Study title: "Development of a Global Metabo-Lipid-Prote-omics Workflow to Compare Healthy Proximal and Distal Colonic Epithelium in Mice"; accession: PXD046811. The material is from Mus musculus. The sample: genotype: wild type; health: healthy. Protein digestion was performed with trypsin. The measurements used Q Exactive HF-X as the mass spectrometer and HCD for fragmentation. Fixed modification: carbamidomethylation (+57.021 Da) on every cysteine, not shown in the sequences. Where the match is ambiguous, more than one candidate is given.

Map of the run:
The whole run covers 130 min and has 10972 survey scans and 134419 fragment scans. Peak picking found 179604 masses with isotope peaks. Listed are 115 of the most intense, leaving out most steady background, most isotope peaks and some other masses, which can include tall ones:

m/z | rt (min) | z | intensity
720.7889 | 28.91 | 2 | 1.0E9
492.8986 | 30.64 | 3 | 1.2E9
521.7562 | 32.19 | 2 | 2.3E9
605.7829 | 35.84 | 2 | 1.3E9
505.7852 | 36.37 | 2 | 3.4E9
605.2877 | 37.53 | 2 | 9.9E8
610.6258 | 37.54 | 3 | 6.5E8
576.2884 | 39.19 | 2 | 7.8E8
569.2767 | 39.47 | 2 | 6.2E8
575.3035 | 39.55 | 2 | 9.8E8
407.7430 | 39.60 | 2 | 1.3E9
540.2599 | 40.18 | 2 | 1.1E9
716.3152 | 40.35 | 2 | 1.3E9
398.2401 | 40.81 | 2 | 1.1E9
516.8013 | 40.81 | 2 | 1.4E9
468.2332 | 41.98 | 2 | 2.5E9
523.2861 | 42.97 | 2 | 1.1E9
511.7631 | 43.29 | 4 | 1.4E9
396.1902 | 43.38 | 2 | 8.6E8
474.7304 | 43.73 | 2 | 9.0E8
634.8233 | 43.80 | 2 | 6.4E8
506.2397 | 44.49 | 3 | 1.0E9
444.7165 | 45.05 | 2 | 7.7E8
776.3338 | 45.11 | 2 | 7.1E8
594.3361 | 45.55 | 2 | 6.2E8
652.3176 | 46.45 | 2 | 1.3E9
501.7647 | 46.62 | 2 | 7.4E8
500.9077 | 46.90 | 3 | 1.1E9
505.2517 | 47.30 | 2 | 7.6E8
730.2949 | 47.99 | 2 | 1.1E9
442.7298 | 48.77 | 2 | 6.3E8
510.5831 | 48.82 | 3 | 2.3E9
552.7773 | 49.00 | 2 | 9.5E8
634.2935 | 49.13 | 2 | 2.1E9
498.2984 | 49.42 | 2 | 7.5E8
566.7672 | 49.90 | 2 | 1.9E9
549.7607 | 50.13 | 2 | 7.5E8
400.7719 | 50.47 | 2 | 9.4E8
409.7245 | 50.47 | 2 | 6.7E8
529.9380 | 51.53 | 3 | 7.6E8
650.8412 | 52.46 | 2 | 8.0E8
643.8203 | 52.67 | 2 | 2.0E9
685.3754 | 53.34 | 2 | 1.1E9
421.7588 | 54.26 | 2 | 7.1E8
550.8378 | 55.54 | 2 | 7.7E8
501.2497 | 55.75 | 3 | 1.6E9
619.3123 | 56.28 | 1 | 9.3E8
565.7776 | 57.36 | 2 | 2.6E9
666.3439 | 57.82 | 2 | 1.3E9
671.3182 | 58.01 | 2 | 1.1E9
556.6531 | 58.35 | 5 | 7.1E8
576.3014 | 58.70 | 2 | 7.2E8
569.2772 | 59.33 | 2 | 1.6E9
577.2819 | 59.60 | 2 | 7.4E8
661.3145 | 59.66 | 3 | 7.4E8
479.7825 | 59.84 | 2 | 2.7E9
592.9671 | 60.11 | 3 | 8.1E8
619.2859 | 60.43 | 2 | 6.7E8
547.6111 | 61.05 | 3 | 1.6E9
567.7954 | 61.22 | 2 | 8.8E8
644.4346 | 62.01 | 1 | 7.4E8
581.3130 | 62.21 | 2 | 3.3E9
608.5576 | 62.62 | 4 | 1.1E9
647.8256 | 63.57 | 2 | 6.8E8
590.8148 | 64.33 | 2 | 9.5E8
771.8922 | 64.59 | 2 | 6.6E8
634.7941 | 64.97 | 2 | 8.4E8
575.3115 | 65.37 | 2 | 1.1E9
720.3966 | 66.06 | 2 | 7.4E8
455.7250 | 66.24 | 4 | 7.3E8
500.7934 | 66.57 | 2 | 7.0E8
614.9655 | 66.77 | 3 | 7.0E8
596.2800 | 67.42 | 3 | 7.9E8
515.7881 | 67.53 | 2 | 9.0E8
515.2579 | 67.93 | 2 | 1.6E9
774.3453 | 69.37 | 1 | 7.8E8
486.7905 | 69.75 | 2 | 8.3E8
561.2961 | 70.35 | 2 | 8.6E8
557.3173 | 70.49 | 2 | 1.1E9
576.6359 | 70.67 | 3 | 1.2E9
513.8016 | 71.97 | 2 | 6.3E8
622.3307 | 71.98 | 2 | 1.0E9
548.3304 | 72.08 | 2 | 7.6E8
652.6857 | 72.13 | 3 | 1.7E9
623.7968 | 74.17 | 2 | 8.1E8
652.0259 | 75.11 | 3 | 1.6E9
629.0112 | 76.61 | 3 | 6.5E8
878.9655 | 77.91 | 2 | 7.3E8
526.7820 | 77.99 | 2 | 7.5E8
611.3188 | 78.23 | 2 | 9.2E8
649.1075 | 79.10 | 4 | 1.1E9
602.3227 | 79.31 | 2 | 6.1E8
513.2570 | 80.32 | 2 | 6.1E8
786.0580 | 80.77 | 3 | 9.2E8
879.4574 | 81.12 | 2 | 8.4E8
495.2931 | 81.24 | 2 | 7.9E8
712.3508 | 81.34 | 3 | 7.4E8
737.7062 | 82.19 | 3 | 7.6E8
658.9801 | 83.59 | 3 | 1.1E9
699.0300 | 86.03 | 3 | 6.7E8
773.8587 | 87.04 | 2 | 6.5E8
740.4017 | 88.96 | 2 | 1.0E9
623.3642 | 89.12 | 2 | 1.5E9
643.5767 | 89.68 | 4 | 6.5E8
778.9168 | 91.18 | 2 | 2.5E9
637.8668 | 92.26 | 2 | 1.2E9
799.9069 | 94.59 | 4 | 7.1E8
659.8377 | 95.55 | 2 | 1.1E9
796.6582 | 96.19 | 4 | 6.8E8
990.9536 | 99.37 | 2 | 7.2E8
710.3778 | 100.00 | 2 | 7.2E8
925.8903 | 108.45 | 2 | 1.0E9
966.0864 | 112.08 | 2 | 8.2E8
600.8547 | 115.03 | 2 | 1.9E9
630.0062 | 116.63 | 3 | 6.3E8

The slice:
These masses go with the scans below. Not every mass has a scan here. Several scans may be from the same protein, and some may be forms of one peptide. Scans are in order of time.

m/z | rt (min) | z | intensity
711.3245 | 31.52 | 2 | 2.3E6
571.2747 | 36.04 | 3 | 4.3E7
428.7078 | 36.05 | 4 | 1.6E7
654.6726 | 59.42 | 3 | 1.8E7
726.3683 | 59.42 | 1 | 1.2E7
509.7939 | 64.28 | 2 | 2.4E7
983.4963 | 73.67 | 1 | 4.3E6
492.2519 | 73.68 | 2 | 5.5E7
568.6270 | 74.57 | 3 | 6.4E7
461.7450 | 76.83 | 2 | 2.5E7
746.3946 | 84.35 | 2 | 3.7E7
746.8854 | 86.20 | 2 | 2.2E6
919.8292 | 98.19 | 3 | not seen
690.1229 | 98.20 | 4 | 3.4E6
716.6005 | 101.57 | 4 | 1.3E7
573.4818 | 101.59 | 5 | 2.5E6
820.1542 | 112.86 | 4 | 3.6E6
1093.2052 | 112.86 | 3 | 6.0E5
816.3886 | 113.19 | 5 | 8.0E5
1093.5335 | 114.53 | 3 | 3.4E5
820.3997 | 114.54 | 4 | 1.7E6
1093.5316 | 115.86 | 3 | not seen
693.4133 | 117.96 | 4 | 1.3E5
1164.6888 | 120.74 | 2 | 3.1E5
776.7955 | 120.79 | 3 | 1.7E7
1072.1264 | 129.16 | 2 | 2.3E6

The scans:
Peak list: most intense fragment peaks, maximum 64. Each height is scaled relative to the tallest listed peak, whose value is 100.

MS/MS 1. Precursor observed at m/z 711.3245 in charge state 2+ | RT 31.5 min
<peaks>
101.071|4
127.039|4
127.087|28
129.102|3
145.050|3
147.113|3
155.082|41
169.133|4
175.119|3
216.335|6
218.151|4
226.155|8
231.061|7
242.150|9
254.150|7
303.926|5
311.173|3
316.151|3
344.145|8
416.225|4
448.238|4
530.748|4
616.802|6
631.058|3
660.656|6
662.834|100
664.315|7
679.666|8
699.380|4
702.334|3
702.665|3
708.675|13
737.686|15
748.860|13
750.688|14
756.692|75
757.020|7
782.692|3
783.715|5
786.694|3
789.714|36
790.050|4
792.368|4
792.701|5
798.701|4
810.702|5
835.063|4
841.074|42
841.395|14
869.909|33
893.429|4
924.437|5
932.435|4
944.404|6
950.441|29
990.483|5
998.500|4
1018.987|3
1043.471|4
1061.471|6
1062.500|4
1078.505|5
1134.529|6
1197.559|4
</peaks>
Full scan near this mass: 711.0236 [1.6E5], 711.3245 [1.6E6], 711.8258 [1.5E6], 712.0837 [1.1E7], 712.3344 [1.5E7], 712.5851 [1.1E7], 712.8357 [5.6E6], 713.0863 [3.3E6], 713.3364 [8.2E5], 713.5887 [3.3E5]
Peptide matches: {"DDLQGTQSETEAK": "very likely"}
Source protein: Sarcolemmal membrane-associated protein (Slmap, Q3URD3)
Peak annotations: y9 (950.441) | b3 (344.145) | b2 (231.061) | y6 (664.315) | y10-NH3 (1061.471) | y10 (1078.505) | immonium Q (101.071) | y4 (448.238) | y9-H2O (932.435) | y2 (218.151) | y8 (893.429) | y10-H2O^2 (530.748) | y7 (792.368) | a3 (316.151) | y1-H2O (129.102) | y1 (147.113)

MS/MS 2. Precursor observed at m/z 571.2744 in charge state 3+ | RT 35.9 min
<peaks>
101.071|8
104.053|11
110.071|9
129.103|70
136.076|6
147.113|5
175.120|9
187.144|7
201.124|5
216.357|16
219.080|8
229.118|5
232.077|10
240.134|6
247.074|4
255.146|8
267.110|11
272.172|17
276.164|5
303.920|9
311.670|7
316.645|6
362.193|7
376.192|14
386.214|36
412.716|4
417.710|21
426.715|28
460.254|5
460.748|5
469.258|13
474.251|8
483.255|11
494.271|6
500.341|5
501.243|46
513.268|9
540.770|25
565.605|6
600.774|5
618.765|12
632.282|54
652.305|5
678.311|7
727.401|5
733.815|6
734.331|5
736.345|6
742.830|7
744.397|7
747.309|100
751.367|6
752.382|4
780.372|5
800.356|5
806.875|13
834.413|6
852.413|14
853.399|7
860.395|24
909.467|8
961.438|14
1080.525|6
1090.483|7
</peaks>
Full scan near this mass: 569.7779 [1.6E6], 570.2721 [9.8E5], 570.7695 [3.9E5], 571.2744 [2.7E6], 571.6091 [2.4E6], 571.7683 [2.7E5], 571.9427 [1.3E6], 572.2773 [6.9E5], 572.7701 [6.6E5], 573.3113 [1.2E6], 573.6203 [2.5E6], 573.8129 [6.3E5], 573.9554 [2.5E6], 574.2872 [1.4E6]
Peptide matches: {"VKEHQETLDMDNPR": "near certain"}
Source protein: Cytochrome P450 2C55 (Cyp2c55, Q9D816)
Peak annotations: y6 (747.309) | y5 (632.282) | y4 (501.243) | y3 (386.214) | b7^2 (426.715) | b9^2 (540.770) | y7 (860.395) | b7-H2O^2 (417.710) | y2 (272.172) | b7 (852.413) | b6^2 (376.192) | y8 (961.438) | y13^2 (806.875) | b8^2 (483.255) | internal-EH (267.110) | immonium M (104.053) | y1 (175.120) | immonium H (110.071) | y2-NH3 (255.146) | b8-H2O^2 (474.251) | internal-DM-CO (219.080) | immonium Q (101.071) | y11^2 (678.311) | y9 (1090.483) | b5^2 (311.670) | y12^2 (742.830) | b7-H2O (834.413) | precursor-NH3^3 (565.605) | b9 (1080.525) | b4 (494.271) | b6 (751.367) | y5^2 (316.645) | y12-H2O^2 (733.815) | y10-H2O^2 (600.774) | internal-LD-CO (201.124) | internal-LD (229.118) | internal-DM (247.074)

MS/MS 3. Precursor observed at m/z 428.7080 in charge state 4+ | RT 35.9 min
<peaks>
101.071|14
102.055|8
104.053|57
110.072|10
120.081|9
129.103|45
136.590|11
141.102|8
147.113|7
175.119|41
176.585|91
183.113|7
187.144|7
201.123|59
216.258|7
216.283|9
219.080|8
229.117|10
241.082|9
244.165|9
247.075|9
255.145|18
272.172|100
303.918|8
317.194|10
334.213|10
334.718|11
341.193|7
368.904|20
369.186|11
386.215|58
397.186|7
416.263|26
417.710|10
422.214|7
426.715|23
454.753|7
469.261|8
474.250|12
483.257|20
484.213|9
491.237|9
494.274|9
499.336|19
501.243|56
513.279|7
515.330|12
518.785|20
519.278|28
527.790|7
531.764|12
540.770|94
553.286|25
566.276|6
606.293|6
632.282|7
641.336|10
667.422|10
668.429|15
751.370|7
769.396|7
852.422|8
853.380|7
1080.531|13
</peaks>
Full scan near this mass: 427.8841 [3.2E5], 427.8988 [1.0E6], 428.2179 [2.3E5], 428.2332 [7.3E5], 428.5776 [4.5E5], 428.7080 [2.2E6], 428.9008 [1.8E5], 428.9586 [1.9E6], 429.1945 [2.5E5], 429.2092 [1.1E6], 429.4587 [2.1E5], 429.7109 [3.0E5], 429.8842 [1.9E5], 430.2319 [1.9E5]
Same neutral mass as scan 2, at another charge and at about the same time. The peaks in common include scan 2's b8^2, b9, b9^2, y1, y2, y3, y4 and y5.
Peptide matches: {"VKEHQETLDMDNPR": "near certain"}
Source protein: Cytochrome P450 2C55 (Cyp2c55, Q9D816)
Peak annotations: y2 (272.172) | b9^2 (540.770) | internal-LD-CO (201.123) | y3 (386.215) | immonium M (104.053) | y4 (501.243) | y1 (175.119) | b7^2 (426.715) | b8^2 (483.257) | y2-NH3 (255.145) | immonium Q (101.071) | b9 (1080.531) | b8-H2O^2 (474.250) | b9-H2O^2 (531.764) | y2^2 (136.590) | y3-NH3 (369.186) | b7-H2O^2 (417.710) | immonium H (110.072) | internal-LD (229.117) | internal-DM (247.075) | y4-NH3 (484.213) | b4 (494.274) | b7 (852.422) | immonium E (102.055) | internal-DM-CO (219.080) | b6 (751.370) | y5 (632.282) | b10^2 (606.293)

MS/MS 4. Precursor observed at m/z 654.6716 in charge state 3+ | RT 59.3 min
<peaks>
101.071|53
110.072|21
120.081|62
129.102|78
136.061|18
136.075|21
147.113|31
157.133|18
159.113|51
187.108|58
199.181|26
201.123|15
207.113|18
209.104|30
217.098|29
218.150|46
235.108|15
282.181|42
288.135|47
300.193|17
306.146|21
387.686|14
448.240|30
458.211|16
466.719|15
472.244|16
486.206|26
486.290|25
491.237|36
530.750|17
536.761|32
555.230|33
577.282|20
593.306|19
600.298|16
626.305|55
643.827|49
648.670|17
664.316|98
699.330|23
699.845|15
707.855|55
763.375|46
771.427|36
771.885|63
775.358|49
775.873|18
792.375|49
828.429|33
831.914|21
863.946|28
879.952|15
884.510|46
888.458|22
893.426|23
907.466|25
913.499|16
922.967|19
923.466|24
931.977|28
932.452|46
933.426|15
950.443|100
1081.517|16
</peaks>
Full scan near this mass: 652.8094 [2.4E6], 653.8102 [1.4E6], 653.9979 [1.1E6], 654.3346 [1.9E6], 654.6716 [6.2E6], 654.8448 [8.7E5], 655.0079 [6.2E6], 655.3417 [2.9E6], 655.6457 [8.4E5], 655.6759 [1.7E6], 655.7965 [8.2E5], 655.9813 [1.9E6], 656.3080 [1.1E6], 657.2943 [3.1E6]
Relative to scan 1, this peptide measures about 540.36 Da heavier. The peaks in common include scan 1's y1, y2, y4, y6, y7, y8 and y9. Moved by the same mass: that scan's b2 to 771.427 (b7 here), b3 to 884.510 (b8 here).
Peptide matches: {"VSLLKDDLQGTQSETEAK": "near certain"}
Source protein: Sarcolemmal membrane-associated protein (Slmap, Q3URD3)
Peak annotations: y9 (950.443) | y6 (664.316) | y1-H2O (129.102) | b2 (187.108) | immonium Q (101.071) | a2 (159.113) | y7 (792.375) | y2 (218.150) | b8 (884.510) | b3-H2O (282.181) | b7 (771.427) | y1 (147.113) | y4 (448.240) | y17^2 (931.977) | y17-NH3^2 (923.466) | y8 (893.426) | y16^2 (888.458) | y15^2 (831.914) | y5 (577.282) | y17-H2O^2 (922.967) | b3 (300.193) | y10-H2O^2 (530.750) | precursor-H2O^3 (648.670) | internal-LKDD (472.244) | y9-H2O^2 (466.719) | y9-NH3 (933.426) | y2-NH3 (201.123) | y7-H2O^2 (387.686)

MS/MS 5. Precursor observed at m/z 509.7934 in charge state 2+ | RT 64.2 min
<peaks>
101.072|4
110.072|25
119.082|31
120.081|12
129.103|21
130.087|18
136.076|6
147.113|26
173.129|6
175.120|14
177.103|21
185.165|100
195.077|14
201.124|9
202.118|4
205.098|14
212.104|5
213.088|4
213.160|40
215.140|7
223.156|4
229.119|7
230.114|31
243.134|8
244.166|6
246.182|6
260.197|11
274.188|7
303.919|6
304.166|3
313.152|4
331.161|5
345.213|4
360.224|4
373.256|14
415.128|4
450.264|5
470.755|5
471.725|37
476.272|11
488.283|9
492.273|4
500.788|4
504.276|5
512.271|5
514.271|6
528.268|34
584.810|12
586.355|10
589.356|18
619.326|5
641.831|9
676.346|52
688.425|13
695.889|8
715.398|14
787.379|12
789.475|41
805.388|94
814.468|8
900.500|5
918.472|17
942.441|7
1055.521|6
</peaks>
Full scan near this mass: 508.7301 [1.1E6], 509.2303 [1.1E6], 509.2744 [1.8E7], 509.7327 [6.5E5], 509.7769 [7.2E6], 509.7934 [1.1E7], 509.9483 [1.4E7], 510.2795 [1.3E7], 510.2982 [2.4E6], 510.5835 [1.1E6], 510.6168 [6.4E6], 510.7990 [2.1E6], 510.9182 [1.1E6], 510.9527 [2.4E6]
Peptide matches: {"TQTVLSELK": "near certain"}
Source protein: Sarcolemmal membrane-associated protein (Slmap, Q3URD3)
Peak annotations: y7 (789.475) | b2 (230.114) | y1 (147.113) | y1-H2O (129.103) | y1-NH3 (130.087) | y5 (589.356) | y6 (688.425) | y4 (476.272) | y2 (260.197) | y8-NH3 (900.500) | b3 (331.161) | y8-H2O^2 (450.264) | b2-H2O (212.104) | precursor-H2O^2 (500.788) | a2 (202.118) | b2-NH3 (213.088) | b3-H2O (313.152) | immonium Q (101.072)
Probably co-isolated: VLEGMDVVR, charge 2, m/z 509.27; its peaks: y1 (175.120) | b2 (213.160) | y2 (274.188) | y3 (373.256) | y4 (488.283) | y5 (619.326) | y6 (676.346) | y7 (805.388) | y8 (918.472)

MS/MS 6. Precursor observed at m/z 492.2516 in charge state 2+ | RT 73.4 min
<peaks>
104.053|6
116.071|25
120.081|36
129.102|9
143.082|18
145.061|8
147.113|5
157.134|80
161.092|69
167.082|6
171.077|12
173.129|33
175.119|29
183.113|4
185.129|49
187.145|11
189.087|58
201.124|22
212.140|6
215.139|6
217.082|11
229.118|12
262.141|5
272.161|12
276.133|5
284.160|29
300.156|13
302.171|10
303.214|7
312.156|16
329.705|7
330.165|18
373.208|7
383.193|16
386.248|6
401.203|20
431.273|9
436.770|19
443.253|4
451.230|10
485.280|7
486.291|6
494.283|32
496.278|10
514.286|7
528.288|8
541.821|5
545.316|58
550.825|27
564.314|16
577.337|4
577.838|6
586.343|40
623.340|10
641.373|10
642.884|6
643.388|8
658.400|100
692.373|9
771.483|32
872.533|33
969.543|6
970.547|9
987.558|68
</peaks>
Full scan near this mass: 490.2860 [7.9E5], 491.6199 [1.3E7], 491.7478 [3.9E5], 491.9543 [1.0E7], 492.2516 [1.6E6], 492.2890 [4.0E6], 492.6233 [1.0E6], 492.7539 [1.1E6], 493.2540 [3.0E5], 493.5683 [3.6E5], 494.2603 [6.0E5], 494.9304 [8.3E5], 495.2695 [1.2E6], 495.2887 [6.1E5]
Peptide matches: {"GSFQIFER": "very likely"}
Source protein: Cytochrome P450 2C55 (Cyp2c55, Q9D816)
Peak annotations: immonium F (120.081) | y1 (175.119) | y4 (564.314) | y3 (451.230) | y5 (692.373) | b2 (145.061)
Probably co-isolated: TSIAIDTIINQKR, charge 3, m/z 491.62; its peaks: b2 (189.087) | b3 (302.171) | y2 (303.214) | b4 (373.208) | y3 (431.273) | b5 (486.291) | y4 (545.316) | y5 (658.400) | y6 (771.483) | y7 (872.533) | y8 (987.558)

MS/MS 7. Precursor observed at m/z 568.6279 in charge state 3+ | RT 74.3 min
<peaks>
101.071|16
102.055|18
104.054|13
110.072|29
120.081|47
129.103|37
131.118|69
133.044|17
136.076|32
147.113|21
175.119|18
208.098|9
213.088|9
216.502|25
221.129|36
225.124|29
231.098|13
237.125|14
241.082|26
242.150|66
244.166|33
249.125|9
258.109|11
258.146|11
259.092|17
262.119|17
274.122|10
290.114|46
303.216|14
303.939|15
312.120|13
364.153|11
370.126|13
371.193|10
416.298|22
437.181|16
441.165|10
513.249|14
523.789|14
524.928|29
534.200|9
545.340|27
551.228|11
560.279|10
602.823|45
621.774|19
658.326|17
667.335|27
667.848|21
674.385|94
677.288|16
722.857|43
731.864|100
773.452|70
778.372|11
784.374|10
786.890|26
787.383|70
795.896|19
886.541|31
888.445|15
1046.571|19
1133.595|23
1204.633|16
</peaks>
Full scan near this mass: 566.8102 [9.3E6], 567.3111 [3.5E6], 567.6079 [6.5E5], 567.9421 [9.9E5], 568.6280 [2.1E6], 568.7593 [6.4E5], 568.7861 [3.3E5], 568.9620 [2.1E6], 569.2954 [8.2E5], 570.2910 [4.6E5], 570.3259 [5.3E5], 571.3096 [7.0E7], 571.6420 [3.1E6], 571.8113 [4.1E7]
Peptide matches: {"IQEEASCLVEELRK": "near certain"}
Source protein: Cytochrome P450 2C55 (Cyp2c55, Q9D816)
Peak annotations: y12^2 (731.864) | y5 (674.385) | y13-NH3^2 (787.383) | y6 (773.452) | b2 (242.150) | y10^2 (602.823) | y12-H2O^2 (722.857) | y1-H2O (129.103) | y7 (886.541) | b2-NH3 (225.124) | y4 (545.340) | y11^2 (667.335) | y13-H2O^2 (786.890) | internal-EE-H2O (241.082) | y9 (1133.595) | y3 (416.298) | y1 (147.113) | y8 (1046.571) | y13^2 (795.896) | immonium E (102.055) | internal-EE (259.092) | immonium C(cam) (133.044) | immonium Q (101.071) | y10 (1204.633) | y2 (303.216) | y8^2 (523.789) | internal-EE-CO (231.098) | internal-QE (258.109) | internal-CL (274.122) | b3 (371.193)

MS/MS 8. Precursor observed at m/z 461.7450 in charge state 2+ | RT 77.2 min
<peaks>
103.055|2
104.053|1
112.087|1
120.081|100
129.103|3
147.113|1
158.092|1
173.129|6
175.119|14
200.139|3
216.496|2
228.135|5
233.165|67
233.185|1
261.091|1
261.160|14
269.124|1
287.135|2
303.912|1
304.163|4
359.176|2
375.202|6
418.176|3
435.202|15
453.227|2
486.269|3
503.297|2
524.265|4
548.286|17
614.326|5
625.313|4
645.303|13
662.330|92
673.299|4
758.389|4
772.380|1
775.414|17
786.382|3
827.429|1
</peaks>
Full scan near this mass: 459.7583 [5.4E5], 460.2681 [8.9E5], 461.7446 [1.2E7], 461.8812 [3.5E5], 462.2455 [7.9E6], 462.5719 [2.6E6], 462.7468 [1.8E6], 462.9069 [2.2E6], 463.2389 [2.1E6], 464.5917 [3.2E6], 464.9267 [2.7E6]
Peptide matches: {"FLNLMER": "near certain"}
Source protein: Cytochrome P450 2C55 (Cyp2c55, Q9D816)
Peak annotations: immonium F (120.081) | y5 (662.330) | a2 (233.165) | y4 (548.286) | y6 (775.414) | y3 (435.202) | y1 (175.119) | b2 (261.160) | y5-NH3 (645.303) | b3 (375.202) | internal-LN (228.135) | y2 (304.163) | y6-NH3 (758.389) | internal-LN-CO (200.139) | y3-NH3 (418.176) | precursor-NH3^2 (453.227) | y2-NH3 (287.135) | internal-NLM (359.176) | immonium M (104.053) | internal-ME (261.091) | y1-NH3 (158.092) | immonium R-NH3 (112.087)
Probably co-isolated: RISEQFTAMFR, charge 3, m/z 462.57; its peaks: b4 (486.269) | y4 (524.265) | b5 (614.326) | y5 (625.313) | y6 (772.380)

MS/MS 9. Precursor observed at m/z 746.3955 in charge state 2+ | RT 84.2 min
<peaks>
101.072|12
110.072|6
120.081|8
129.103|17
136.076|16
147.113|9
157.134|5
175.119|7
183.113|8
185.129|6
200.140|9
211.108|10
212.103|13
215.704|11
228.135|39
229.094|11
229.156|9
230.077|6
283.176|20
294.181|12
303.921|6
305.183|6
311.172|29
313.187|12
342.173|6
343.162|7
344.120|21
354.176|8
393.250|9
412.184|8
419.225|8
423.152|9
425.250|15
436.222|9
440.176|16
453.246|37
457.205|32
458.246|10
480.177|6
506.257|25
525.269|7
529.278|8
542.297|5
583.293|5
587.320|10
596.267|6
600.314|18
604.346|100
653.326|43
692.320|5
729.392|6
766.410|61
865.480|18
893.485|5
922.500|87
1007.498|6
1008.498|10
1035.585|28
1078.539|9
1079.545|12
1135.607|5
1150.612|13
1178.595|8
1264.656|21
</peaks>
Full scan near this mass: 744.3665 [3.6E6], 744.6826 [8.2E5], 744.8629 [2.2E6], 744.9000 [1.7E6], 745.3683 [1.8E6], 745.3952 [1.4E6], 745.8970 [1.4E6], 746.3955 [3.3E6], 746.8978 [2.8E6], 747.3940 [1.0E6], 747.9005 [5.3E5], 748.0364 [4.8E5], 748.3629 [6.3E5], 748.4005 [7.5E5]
Peptide matches: {"INNDLGVIFSNGTK": "near certain"}
Source protein: Cytochrome P450 2C55 (Cyp2c55, Q9D816)
Peak annotations: y9 (922.500) | y7 (766.410) | y6 (653.326) | b2 (228.135) | b4 (457.205) | y10 (1035.585) | y5 (506.257) | internal-NND (344.120) | y12 (1264.656) | y8 (865.480) | y1-H2O (129.103) | b4-NH3 (440.176) | y11 (1150.612) | internal-NN (229.094) | b2-NH3 (211.108) | a2 (200.140) | y1 (147.113) | immonium F (120.081) | y4 (419.225) | internal-NDL (343.162) | internal-ND (230.077) | y3 (305.183) | b3 (342.173)

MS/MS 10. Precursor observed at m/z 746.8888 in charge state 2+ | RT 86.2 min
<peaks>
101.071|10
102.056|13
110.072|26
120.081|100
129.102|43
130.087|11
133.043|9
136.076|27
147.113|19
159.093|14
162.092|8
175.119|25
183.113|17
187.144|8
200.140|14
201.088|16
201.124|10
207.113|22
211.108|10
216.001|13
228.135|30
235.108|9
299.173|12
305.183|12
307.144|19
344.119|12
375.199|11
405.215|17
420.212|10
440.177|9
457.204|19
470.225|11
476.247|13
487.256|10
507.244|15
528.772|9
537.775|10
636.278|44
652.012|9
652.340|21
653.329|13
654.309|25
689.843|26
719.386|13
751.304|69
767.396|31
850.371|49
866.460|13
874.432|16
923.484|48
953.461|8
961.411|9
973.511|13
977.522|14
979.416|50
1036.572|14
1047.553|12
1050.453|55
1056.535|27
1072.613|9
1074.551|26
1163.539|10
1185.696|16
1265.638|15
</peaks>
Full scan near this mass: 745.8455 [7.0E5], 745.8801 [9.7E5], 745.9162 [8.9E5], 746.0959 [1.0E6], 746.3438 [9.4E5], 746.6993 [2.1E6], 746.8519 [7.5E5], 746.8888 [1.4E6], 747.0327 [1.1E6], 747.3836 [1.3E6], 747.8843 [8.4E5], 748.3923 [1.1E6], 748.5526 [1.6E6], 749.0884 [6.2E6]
Compared with scan 9, the neutral mass is about 0.99 Da heavier. Shared peaks include that scan's b2, b4, y1 and y3. Shifted by that mass: that scan's y4 to 420.212, y5 to 507.244, y6 to 654.309, y7 to 767.396, y8 to 866.460.
Peptide matches: {"INNDLGVIFSN[+0.9840]GTK": "near certain"}
Source protein: Cytochrome P450 2C55 (Cyp2c55, Q9D816)
Peak annotations: immonium F (120.081) | y9 (923.484) | y1-H2O (129.102) | y7 (767.396) | b2 (228.135) | b10-NH3 (1056.535) | y6 (654.309) | b4 (457.204) | y1 (147.113) | y12 (1265.638) | y5 (507.244) | a2 (200.140) | y10 (1036.572) | y8 (866.460) | internal-NND (344.119) | y3 (305.183) | y1-NH3 (130.087) | y7-H2O^2 (375.199) | y4 (420.212) | b2-NH3 (211.108) | b4-NH3 (440.177)

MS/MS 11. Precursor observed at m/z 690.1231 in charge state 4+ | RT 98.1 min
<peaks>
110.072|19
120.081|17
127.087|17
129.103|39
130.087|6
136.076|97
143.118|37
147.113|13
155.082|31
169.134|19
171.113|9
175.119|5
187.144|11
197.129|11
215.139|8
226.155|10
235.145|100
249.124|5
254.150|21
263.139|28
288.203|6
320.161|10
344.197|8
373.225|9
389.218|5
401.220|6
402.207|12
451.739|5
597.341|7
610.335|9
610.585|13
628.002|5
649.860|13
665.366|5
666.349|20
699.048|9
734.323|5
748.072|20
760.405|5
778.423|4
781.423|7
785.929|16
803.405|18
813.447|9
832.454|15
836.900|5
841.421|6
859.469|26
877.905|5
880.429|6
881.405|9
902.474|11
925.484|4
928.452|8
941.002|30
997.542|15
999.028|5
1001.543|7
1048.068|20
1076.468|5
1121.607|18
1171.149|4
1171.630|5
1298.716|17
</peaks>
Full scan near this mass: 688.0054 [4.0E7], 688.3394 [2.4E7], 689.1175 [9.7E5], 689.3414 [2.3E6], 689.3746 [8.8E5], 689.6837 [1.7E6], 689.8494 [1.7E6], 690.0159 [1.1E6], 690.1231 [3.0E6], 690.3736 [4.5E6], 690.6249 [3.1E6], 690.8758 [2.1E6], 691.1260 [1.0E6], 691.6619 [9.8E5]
Peptide matches: {"VYGPVFTLYFGSKPTVVVHGYEAVK": "near certain"}
Source protein: Cytochrome P450 2C55 (Cyp2c55, Q9D816)
Peak annotations: a2 (235.145) | immonium Y (136.076) | y1-H2O (129.103) | internal-AV-CO (143.118) | internal-GP (155.082) | y17^2 (941.002) | b2 (263.139) | y16^2 (859.469) | internal-GPV (254.150) | y20^3 (748.072) | y6 (666.349) | y19^2 (1048.068) | internal-PV-CO (169.134) | immonium H (110.072) | y20^2 (1121.607) | y7 (803.405) | y12 (1298.716) | internal-GP-CO (127.087) | immonium F (120.081) | y15^2 (785.929) | y23^3 (832.454) | y18^2 (997.542) | y1 (147.113) | y12^2 (649.860) | y22^4 iso1 (610.585) | y7^2 (402.207) | internal-PV (197.129) | y8 (902.474) | internal-TL-CO (187.144) | internal-KP (226.155) | b3 (320.161) | y22^3 (813.447) | y19^3 (699.048) | internal-AV (171.113) | y22^4 (610.335) | internal-PVF (344.197) | internal-TL (215.139) | y9 (1001.543) | y1-NH3 (130.087) | internal-GPVF (401.220) | internal-FT (249.124) | y18^3 (665.366) | y8^2 (451.739)

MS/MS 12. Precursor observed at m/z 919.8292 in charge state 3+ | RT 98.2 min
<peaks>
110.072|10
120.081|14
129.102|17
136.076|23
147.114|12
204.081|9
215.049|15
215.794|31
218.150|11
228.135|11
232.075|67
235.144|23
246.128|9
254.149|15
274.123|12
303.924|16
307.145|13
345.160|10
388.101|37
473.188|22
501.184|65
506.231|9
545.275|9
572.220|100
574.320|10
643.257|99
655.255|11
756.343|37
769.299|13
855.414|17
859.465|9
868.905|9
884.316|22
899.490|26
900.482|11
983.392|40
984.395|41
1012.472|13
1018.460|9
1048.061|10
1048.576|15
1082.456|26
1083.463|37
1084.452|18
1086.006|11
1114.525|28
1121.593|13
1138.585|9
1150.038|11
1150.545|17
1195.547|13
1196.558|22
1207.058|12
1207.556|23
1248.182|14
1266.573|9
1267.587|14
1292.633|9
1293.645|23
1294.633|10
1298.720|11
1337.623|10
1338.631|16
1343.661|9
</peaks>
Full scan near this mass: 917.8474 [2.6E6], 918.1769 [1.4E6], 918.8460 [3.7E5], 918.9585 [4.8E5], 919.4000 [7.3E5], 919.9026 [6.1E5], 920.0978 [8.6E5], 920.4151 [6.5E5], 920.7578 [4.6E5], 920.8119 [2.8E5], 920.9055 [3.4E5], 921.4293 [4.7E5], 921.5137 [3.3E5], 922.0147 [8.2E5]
The same neutral mass as scan 11, at another charge and at about the same time. Recurring here: that scan's y1, y12, y16^2, y19^2 and y20^2.
Peptide matches: {"VYGPVFTLYFGSKPTVVVHGYEAVK": "very likely"}
Source protein: Cytochrome P450 2C55 (Cyp2c55, Q9D816)
Peak annotations: a2 (235.144) | immonium Y (136.076) | y1-H2O (129.102) | y23^2 (1248.182) | immonium F (120.081) | y20^2 (1121.593) | y1 (147.114) | y12 (1298.720) | y19^2 (1048.061) | immonium H (110.072) | y16^2 (859.465)

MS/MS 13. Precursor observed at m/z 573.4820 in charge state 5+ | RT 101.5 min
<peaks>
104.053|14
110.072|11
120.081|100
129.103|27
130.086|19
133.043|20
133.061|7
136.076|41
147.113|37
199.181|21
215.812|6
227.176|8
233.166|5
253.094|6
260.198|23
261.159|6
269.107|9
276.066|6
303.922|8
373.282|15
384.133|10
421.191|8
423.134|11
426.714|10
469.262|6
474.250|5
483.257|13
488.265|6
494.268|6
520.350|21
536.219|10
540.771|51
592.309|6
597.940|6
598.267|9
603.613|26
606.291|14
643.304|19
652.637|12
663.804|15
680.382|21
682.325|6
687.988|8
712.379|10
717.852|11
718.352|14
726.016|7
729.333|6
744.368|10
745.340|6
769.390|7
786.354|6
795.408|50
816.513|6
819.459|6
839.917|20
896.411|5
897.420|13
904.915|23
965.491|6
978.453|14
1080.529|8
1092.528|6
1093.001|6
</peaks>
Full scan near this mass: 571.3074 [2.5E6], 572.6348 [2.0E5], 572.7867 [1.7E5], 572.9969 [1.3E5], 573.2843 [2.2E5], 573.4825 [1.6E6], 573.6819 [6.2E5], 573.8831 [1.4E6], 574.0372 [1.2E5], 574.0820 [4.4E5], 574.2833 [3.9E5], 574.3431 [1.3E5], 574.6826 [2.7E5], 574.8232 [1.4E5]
Against scan 3, this peptide measures about 1151.57 Da heavier. Shared peaks include that scan's b4, b7^2, b8^2, b9, b9^2 and b10^2. Moved by the same mass, divided by the ion's charge: scan 3's y2^2 to 712.379 (y11^2 here).
Peptide matches: {"VKEHQETLDMDNPRDFIDCFLIK": "near certain"}
Source protein: Cytochrome P450 2C55 (Cyp2c55, Q9D816)
Peak annotations: immonium F (120.081) | b9^2 (540.771) | y6 (795.408) | y1 (147.113) | y1-H2O (129.103) | b15^3 (603.613) | y2 (260.198) | b15^2 (904.915) | y5 (680.382) | internal-LI-CO (199.181) | y4 (520.350) | immonium C(cam) (133.043) | y1-NH3 (130.086) | y3 (373.282) | b11^2 (663.804) | immonium M (104.053) | b10^2 (606.291) | b16^2 (978.453) | b8^2 (483.257) | b16^3 (652.637) | internal-DCF (423.134) | immonium H (110.072) | y11^2 (712.379) | internal-FIDC (536.219) | internal-PRDFID (744.368) | b7^2 (426.714) | internal-LI (227.176) | internal-CFL (421.191) | b9 (1080.529) | y12^2 (769.390) | internal-DC (276.066) | b4 (494.268) | internal-FI (261.159) | b15-NH3^2 (896.411) | internal-FI-CO (233.166) | b8-H2O^2 (474.250)

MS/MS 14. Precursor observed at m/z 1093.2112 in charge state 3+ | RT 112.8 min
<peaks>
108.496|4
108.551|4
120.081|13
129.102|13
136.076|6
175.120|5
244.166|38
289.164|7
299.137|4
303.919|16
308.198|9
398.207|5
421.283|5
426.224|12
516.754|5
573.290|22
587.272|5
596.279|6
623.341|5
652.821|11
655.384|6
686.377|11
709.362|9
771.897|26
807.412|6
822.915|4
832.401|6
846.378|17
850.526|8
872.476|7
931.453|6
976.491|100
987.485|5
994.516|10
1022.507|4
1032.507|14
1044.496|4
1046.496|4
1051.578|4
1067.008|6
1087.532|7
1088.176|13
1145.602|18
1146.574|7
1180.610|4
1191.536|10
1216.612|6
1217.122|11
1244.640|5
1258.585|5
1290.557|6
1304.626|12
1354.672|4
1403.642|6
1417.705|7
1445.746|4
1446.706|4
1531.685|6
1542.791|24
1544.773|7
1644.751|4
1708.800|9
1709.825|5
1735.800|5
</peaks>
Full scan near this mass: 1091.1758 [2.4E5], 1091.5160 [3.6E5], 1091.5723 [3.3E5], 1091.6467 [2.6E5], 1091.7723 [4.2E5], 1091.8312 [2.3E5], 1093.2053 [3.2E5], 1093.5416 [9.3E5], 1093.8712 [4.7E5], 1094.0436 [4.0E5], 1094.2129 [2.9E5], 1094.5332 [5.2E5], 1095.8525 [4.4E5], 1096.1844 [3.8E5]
Peptide matches: {"KANGSLCDPTFILSCAPSNVICSVIFHNR": "very likely"}
Source protein: Cytochrome P450 2C55 (Cyp2c55, Q9D816)
Peak annotations: y13^2 (771.897) | y13 (1542.791) | y4 (573.290) | y9 (1145.602) | b8 (846.378) | y8 (1032.507) | immonium F (120.081) | b12 (1304.626) | y3 (426.224) | y5 (686.377) | y21^2 iso1 (1217.122) | b12^2 (652.821) | b11 (1191.536) | b13^2 (709.362) | y7 (872.476) | b13 (1417.705) | y2 (289.164) | precursor-NH3^3 (1087.532) | y14^2 (807.412) | y21^2 (1216.612) | b20^2 (1067.008) | b11^2 (596.279) | b16 (1735.800) | b11-H2O^2 (587.272) | y17^2 (987.485) | y1 (175.120) | y10 (1244.640) | y8^2 (516.754) | internal-PSNV (398.207) | b10 (1044.496) | y12 (1445.746) | internal-PSN (299.137)

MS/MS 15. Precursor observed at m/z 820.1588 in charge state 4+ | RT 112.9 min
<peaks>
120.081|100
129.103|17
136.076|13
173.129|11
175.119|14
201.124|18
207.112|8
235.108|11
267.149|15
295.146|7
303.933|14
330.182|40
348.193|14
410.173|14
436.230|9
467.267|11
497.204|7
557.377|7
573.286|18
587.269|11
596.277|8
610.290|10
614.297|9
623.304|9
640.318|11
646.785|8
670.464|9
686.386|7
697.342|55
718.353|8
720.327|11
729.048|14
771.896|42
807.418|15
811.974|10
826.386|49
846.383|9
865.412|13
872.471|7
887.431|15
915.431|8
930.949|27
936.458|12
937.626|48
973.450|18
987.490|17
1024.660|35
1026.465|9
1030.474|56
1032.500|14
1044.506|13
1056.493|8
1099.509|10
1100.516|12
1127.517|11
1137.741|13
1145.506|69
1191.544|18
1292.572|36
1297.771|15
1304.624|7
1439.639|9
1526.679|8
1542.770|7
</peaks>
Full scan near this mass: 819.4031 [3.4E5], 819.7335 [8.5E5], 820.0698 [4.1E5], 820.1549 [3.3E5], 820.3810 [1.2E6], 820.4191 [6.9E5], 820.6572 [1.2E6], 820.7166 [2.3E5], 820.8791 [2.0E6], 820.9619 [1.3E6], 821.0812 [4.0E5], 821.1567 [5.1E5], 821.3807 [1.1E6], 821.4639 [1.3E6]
Same neutral mass as scan 14, at another charge and at about the same time. The peaks in common include scan 14's y4, y5, y7, y8, y13, y13^2, y14^2 and y17^2.
Peptide matches: {"KANGSLCDPTFILSCAPSNVICSVIFHNR": "very likely"}
Source protein: Cytochrome P450 2C55 (Cyp2c55, Q9D816)
Peak annotations: immonium F (120.081) | y13^2 (771.896) | y16^2 (930.949) | y4 (573.286) | b11 (1191.544) | y17^2 (987.490) | y14^2 (807.418) | y15^2 (887.431) | y8 (1032.500) | y1 (175.119) | b11-H2O^2 (587.269) | b8 (846.383) | b10-H2O (1026.465) | b11^2 (596.277) | y5 (686.386) | b12 (1304.624) | y13 (1542.770) | y7 (872.471)
Probably co-isolated: ISFFDGFEGGFNFR, charge 2, m/z 820.38; its peaks: b2 (201.124) | b3 (348.193) | y3 (436.230) | b5 (610.290) | y5 (640.318) | y6 (697.342) | y7 (826.386) | y8 (973.450) | y9 (1030.474) | y10 (1145.506) | y11 (1292.572) | y12 (1439.639) | y13 (1526.679)

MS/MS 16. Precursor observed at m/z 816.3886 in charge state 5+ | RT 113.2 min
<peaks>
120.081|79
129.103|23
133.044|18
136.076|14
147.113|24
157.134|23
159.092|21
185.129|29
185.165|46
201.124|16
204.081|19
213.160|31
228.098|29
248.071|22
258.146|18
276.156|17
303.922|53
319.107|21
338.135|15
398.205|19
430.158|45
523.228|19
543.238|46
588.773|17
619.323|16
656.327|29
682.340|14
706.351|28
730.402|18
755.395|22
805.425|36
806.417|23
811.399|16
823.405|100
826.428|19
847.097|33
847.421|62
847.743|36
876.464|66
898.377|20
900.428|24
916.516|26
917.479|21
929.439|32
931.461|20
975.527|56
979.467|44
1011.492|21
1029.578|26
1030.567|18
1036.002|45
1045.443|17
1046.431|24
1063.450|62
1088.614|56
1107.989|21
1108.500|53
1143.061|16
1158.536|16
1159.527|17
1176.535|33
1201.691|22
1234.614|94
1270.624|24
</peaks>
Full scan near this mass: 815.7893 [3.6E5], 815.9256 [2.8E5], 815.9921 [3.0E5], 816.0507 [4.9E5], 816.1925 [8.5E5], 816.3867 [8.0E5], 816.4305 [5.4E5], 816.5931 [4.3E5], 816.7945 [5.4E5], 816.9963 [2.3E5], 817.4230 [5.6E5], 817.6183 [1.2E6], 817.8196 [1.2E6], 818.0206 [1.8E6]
Peptide matches: {"ANGSLCDPTFILSCAPSN[+0.9840]VICSVIFHNRFDYKDEK as its M+2 isotope": "toss-up", "ANGSLCDPTFILSCAPSNVICSVIFHNRFDYKDEK as its M+3 isotope": "toss-up"}
Deamidation and a 13C precursor both add about 1 Da.
Source protein: Cytochrome P450 2C55 (Cyp2c55, Q9D816)
Peak annotations (top candidate): immonium F (120.081) | b10 (1063.450) | y21^3 (847.421) | y16^2 (1036.002) | y15^2 (979.467) | b11 (1176.535) | y21^2 (1270.624) | b10-NH3 (1046.431) | y1 (147.113) | y1-H2O (129.103) | internal-SCA (319.107) | b9-H2O (898.377) | immonium C(cam) (133.044) | y2-H2O (258.146) | y2 (276.156) | b10-H2O (1045.443) | y18^2 (1143.061) | y5 (682.340) | immonium Y (136.076)

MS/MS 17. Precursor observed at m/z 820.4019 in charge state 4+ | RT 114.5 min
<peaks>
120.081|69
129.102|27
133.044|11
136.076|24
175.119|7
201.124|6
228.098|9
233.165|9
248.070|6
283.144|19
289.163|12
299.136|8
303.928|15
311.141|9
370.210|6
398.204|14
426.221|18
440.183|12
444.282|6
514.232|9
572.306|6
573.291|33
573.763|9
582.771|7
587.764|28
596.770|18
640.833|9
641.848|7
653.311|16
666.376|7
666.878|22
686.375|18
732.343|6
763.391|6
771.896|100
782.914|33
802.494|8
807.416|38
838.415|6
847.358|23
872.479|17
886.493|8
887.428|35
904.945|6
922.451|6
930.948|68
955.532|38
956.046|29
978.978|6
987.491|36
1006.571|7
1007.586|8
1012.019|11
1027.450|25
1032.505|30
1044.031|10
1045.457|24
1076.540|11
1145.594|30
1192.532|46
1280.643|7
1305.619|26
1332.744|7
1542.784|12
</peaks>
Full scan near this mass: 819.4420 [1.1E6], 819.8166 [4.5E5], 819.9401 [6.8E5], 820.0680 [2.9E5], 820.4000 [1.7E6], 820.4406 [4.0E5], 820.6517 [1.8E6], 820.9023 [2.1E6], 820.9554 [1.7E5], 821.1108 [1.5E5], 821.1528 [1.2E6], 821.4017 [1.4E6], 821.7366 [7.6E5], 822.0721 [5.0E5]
Against scan 14, this peptide measures about 0.97 Da heavier. Recurring here: scan 14's y5, y7, y8, y9, y13, y13^2, y14^2 and y17^2. Moved by the same mass, divided by the ion's charge: that scan's b8 to 847.358, b10 to 1045.457, b11^2 to 596.770, b12 to 1305.619, b12^2 to 653.311.
Peptide matches: {"KAN[+0.9840]GSLCDPTFILSCAPSNVICSVIFHNR": "very likely"}
Source protein: Cytochrome P450 2C55 (Cyp2c55, Q9D816)
Peak annotations: y13^2 (771.896) | immonium F (120.081) | y16^2 (930.948) | b11 (1192.532) | y14^2 (807.416) | y17^2 (987.491) | y15^2 (887.428) | y4 (573.291) | y8 (1032.505) | y9 (1145.594) | b11-H2O^2 (587.764) | b12 (1305.619) | b10-H2O (1027.450) | b10 (1045.457) | b8 (847.358) | y3 (426.221) | y5 (686.375) | b11^2 (596.770) | y7 (872.479) | b12^2 (653.311) | internal-PSNV (398.204) | y2 (289.163) | y13 (1542.784) | immonium C(cam) (133.044) | y18^2 (1044.031) | b10-H2O^2 (514.232) | internal-PSN (299.136) | y1 (175.119) | b7 (732.343) | y17-NH3^2 (978.978) | b6 (572.306) | internal-SC (248.070) | internal-SL (201.124) | y13-NH3^2 (763.391)

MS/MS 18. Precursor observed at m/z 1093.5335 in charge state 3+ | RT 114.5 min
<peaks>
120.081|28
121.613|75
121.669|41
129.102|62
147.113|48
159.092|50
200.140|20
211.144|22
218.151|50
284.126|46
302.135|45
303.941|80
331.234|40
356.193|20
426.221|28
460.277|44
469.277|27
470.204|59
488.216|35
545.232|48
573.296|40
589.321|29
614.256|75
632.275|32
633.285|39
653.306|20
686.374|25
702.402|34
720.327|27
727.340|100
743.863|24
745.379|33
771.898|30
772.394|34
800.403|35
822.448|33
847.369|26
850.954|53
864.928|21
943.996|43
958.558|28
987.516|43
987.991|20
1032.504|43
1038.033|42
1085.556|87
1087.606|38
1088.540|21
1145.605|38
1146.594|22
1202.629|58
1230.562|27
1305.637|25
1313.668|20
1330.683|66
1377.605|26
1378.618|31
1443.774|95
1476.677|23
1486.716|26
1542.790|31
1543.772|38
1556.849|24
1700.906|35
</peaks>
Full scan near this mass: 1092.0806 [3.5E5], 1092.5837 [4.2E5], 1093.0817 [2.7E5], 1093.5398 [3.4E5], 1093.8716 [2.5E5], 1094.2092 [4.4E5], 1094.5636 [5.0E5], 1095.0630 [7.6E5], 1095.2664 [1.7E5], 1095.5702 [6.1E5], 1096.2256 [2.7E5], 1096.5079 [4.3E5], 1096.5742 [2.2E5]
The same neutral mass as scan 17, in a different charge state and at about the same time. Recurring here: that scan's b12^2, y3, y4, y5, y8, y9, y13 and y13^2.
Peptide matches: {"KAN[+0.9840]GSLCDPTFILSCAPSNVICSVIFHNR": "likely"}
Source protein: Cytochrome P450 2C55 (Cyp2c55, Q9D816), if the peptide is right
Peak annotations: y8 (1032.504) | y4 (573.296) | y9 (1145.605) | y13^2 iso1 (772.394) | y13 (1542.790) | y13^2 (771.898) | y3 (426.221) | immonium F (120.081) | b8 (847.369) | b27-H2O^2 (1486.716) | y5 (686.374) | b12 (1305.637) | b2 (200.140) | b12^2 (653.306)

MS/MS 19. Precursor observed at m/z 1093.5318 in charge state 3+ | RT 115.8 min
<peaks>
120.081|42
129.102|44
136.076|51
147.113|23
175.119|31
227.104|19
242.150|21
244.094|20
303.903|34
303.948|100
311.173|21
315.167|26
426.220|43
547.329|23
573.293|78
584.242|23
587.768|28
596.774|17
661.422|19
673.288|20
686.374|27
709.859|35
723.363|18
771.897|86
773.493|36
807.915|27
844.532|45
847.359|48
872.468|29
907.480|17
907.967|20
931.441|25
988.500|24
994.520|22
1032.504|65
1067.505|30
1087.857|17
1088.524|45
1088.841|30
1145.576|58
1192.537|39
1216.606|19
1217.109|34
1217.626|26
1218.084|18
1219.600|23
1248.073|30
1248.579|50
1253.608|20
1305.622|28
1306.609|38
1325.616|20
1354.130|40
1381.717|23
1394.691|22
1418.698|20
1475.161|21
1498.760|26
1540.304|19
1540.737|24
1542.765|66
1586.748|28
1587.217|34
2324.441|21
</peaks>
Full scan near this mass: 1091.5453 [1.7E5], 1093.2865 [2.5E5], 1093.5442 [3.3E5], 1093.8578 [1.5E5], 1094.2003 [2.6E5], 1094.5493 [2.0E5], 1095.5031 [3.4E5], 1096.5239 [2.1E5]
The same neutral mass as scan 17, in a different charge state. Recurring here: that scan's y3, y4, y5, y7, y8, y9, y13 and y13^2.
Peptide matches: {"KAN[+0.9840]GSLCDPTFILSCAPSNVICSVIFHNR": "very likely"}
Source protein: Cytochrome P450 2C55 (Cyp2c55, Q9D816)
Peak annotations: y13^2 (771.897) | y4 (573.293) | y13 (1542.765) | y8 (1032.504) | y9 (1145.576) | b8 (847.359) | y3 (426.220) | immonium F (120.081) | y23^2 (1354.130) | b11 (1192.537) | b13^2 (709.859) | y21^2 iso1 (1217.109) | y1 (175.119) | b20^2 (1067.505) | y7 (872.468) | b12 (1305.622) | b11-H2O^2 (587.768) | y5 (686.374) | b3 (315.167) | b13 (1418.698) | internal-AN[+0.9840]G (244.094) | y21^2 (1216.606) | y12^2 (723.363) | b11^2 (596.774) | precursor-NH3^3 (1087.857)

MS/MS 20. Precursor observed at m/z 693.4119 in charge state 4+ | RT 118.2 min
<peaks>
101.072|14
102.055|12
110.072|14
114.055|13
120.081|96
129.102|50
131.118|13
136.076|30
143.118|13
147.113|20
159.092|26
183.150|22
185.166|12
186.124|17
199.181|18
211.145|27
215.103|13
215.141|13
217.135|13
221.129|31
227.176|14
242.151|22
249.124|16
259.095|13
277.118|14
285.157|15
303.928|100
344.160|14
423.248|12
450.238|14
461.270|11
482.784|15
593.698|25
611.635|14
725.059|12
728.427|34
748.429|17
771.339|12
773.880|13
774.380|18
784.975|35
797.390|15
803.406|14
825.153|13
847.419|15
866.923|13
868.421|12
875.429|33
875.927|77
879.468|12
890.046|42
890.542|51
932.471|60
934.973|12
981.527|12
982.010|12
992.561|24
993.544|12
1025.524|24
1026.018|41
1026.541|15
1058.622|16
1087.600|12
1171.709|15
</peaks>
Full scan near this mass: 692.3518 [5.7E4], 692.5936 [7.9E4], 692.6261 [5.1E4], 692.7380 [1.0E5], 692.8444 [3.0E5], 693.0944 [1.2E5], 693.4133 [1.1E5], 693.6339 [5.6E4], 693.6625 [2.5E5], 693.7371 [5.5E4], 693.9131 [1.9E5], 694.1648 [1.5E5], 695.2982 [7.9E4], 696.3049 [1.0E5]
Peptide matches: {"GKLPPGPTPFPIIGNILQIDIKNISK": "very likely"}
Source protein: Cytochrome P450 2C55 (Cyp2c55, Q9D816)
Peak annotations: immonium F (120.081) | y16^2 iso1 (890.542) | y1-H2O (129.102) | y16^2 (890.046) | y14^2 (784.975) | y13^2 (728.427) | y16^3 (593.698) | b10 (992.561) | y1 (147.113) | b2 (186.124) | b8 (748.429) | y9 (1058.622) | internal-IGN (285.157) | y10 (1171.709) | immonium Q (101.072) | internal-PPGPT (450.238) | b9^2 (423.248) | y4 (461.270)

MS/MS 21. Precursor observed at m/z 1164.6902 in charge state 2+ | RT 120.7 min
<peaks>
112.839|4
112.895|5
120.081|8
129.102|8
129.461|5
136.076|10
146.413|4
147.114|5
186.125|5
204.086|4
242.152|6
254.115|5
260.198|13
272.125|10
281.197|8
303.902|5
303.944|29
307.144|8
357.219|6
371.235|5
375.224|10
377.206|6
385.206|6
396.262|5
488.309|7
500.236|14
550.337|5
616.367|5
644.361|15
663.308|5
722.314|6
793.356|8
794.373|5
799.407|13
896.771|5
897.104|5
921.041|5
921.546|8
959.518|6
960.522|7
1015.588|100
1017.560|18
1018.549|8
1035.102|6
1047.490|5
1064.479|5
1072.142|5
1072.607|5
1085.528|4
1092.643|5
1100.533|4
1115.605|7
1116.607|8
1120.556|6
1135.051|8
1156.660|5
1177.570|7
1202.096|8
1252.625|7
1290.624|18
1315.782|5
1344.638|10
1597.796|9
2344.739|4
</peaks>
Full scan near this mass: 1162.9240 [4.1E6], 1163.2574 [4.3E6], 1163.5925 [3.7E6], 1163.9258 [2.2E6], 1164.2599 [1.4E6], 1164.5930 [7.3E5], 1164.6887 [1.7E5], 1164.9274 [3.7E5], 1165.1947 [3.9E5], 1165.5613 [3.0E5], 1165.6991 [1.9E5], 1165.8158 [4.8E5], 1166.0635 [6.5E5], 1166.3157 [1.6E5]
Against scan 20, this peptide measures about 442.25 Da lighter. Shared peaks include scan 20's b2 and y1. Shifted by that mass: that scan's y9 to 616.367 (y5 here).
Peptide matches: {"GKLPPGPTPFPIIGNILQIDIK": "very likely"}
Source protein: Cytochrome P450 2C55 (Cyp2c55, Q9D816)
Peak annotations: y19^2 (1015.588) | y2 (260.198) | y3 (375.224) | b18^2 iso1 (921.546) | b3-H2O (281.197) | y1-H2O (129.102) | immonium F (120.081) | y4 (488.309) | b20^2 (1035.102) | y3-H2O (357.219) | b13 (1315.782) | y1 (147.114) | b6 (550.337) | y5 (616.367) | b18^2 (921.041) | b2 (186.125) | y20^2 (1072.142) | b4 (396.262)

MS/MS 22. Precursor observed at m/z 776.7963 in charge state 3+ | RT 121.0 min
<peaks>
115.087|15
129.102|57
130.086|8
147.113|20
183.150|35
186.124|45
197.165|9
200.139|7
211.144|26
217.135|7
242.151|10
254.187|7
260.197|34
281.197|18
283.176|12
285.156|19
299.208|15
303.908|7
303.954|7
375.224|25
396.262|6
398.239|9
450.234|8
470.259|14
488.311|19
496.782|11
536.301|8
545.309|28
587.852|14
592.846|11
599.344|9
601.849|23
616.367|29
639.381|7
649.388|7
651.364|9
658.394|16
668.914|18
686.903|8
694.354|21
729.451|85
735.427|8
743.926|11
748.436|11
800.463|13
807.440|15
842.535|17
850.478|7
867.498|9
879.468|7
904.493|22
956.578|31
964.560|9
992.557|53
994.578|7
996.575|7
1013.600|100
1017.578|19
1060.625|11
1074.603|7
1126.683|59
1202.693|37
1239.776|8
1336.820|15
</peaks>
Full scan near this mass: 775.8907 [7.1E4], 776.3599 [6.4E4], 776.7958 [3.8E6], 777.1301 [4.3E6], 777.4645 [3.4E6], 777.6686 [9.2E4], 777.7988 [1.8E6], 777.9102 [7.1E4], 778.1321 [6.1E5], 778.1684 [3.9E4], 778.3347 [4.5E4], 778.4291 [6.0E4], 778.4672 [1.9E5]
The same neutral mass as scan 21, at another charge and at about the same time. Recurring here: scan 21's b2, b4, y1, y2, y3, y4 and y5.
Peptide matches: {"GKLPPGPTPFPIIGNILQIDIK": "near certain"}
Source protein: Cytochrome P450 2C55 (Cyp2c55, Q9D816)
Peak annotations: y9 (1013.600) | y6 (729.451) | y10 (1126.683) | y1-H2O (129.102) | b10 (992.557) | b2 (186.124) | b12 (1202.693) | internal-LP-CO (183.150) | y2 (260.197) | y8 (956.578) | y5 (616.367) | b11^2 (545.309) | internal-LP (211.144) | y3 (375.224) | b12^2 (601.849) | y1 (147.113) | y4 (488.311) | internal-IGN (285.156) | b3-H2O (281.197) | y12^2 (668.914) | y7 (842.535) | b13^2 (658.394) | b3 (299.208) | y12 (1336.820) | internal-LQID (470.259) | b16^2 (800.463) | b12-H2O^2 (592.846) | b10^2 (496.782) | b15^2 (743.926) | b8 (748.436) | internal-LQ (242.151) | a10 (964.560) | y5-NH3 (599.344) | internal-IIGN (398.239) | b11-H2O^2 (536.301) | y11 (1239.776) | y1-NH3 (130.086) | b14^2 (686.903) | internal-PPGPT (450.234) | b13-H2O^2 (649.388) | y9-NH3 (996.575) | b4 (396.262)

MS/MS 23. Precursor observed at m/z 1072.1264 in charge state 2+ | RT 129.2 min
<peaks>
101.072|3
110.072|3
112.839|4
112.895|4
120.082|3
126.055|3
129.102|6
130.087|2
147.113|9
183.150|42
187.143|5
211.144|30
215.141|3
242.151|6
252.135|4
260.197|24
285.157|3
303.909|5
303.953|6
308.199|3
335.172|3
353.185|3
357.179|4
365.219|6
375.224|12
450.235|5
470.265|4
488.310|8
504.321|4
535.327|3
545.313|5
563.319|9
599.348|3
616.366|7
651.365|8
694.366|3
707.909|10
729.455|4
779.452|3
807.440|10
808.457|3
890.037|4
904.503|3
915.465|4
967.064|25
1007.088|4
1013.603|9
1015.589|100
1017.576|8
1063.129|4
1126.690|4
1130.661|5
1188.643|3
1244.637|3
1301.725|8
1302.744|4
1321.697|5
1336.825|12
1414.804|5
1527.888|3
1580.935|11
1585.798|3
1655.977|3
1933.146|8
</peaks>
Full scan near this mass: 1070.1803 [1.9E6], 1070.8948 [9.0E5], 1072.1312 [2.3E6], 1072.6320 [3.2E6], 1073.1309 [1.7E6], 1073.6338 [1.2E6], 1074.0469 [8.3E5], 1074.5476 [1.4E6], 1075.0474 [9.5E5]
Against scan 21, this peptide measures about 185.13 Da lighter. The peaks in common include that scan's y1, y2, y3, y4, y5 and y19^2. Shifted by that mass: scan 21's b6 to 365.219 (b4 here), b13 to 1130.661 (b11 here).
Peptide matches: {"LPPGPTPFPIIGNILQIDIK": "near certain"}
Source protein: Cytochrome P450 2C55 (Cyp2c55, Q9D816)
Peak annotations: y19^2 (1015.589) | a2 (183.150) | b2 (211.144) | y18^2 (967.064) | y2 (260.197) | y12 (1336.825) | y3 (375.224) | y14 (1580.935) | b8 (807.440) | y1 (147.113) | y9 (1013.603) | b6 (563.319) | y4 (488.310) | b13 (1301.725) | b10 (1017.576) | y5 (616.366) | y1-H2O (129.102) | internal-LQ (242.151) | b4 (365.219) | internal-PPGPT (450.235) | b6-H2O (545.313) | b14 (1414.804) | b11 (1130.661) | internal-PPG (252.135) | y10 (1126.690) | precursor-H2O^2 (1063.129) | internal-QID (357.179) | y6 (729.455) | y16^2 (890.037) | y19-NH3^2 (1007.088) | internal-PGPT (353.185) | immonium F (120.082) | internal-IGN (285.157) | a6 (535.327) | b3 (308.199) | b9 (904.503) | y5-NH3 (599.348) | immonium Q (101.072) | b16 (1655.977) | b15 (1527.888) | y1-NH3 (130.087)

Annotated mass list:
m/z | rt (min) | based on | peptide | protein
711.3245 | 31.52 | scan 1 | DDLQGTQSETEAK | Slmap
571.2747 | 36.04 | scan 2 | VKEHQETLDMDNPR | Cyp2c55
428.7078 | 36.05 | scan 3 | VKEHQETLDMDNPR | Cyp2c55
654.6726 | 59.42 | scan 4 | VSLLKDDLQGTQSETEAK | Slmap
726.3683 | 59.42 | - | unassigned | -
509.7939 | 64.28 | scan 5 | TQTVLSELK | Slmap
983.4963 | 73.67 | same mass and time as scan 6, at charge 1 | GSFQIFER | Cyp2c55
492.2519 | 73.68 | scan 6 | GSFQIFER | Cyp2c55
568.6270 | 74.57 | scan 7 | IQEEASCLVEELRK | Cyp2c55
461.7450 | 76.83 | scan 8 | FLNLMER | Cyp2c55
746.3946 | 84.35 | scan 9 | INNDLGVIFSNGTK | Cyp2c55
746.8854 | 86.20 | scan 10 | INNDLGVIFSN[+0.9840]GTK | Cyp2c55
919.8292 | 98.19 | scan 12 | VYGPVFTLYFGSKPTVVVHGYEAVK | Cyp2c55
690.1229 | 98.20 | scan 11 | VYGPVFTLYFGSKPTVVVHGYEAVK | Cyp2c55
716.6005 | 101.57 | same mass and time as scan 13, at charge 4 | VKEHQETLDMDNPRDFIDCFLIK | Cyp2c55
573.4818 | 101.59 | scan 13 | VKEHQETLDMDNPRDFIDCFLIK | Cyp2c55
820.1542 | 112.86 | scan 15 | KANGSLCDPTFILSCAPSNVICSVIFHNR | Cyp2c55
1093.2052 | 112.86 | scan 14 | KANGSLCDPTFILSCAPSNVICSVIFHNR | Cyp2c55
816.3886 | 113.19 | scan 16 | ANGSLCDPTFILSCAPSN[+0.9840]VICSVIFHNRFDYKDEK as its M+2 isotope (uncertain) | Cyp2c55
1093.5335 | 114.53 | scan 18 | KAN[+0.9840]GSLCDPTFILSCAPSNVICSVIFHNR (uncertain) | Cyp2c55, if the peptide is right
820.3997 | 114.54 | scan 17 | KAN[+0.9840]GSLCDPTFILSCAPSNVICSVIFHNR | Cyp2c55
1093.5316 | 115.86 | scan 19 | KAN[+0.9840]GSLCDPTFILSCAPSNVICSVIFHNR | Cyp2c55
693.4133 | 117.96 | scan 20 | GKLPPGPTPFPIIGNILQIDIKNISK | Cyp2c55
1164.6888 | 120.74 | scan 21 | GKLPPGPTPFPIIGNILQIDIK | Cyp2c55
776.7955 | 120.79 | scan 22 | GKLPPGPTPFPIIGNILQIDIK | Cyp2c55
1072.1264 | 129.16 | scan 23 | LPPGPTPFPIIGNILQIDIK | Cyp2c55

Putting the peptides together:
- Scans 1, 4 and 5: 3 peptides of Sarcolemmal membrane-associated protein (Slmap, Q3URD3). These scans cover residues 496-513 and 774-782 of its 845 residues.
- Scans 2, 3, 6, 7, 8, 9, 10, 11, 12, 13, 14, 15, 16, 17, 19, 20, 21, 22 and 23: 12 peptides of Cytochrome P450 2C55 (Cyp2c55, Q9D816). These scans cover residues 27-52, 60-84, 98-119, 145-200 and 248-270 of its 490 residues. Scan 18 may belong here too.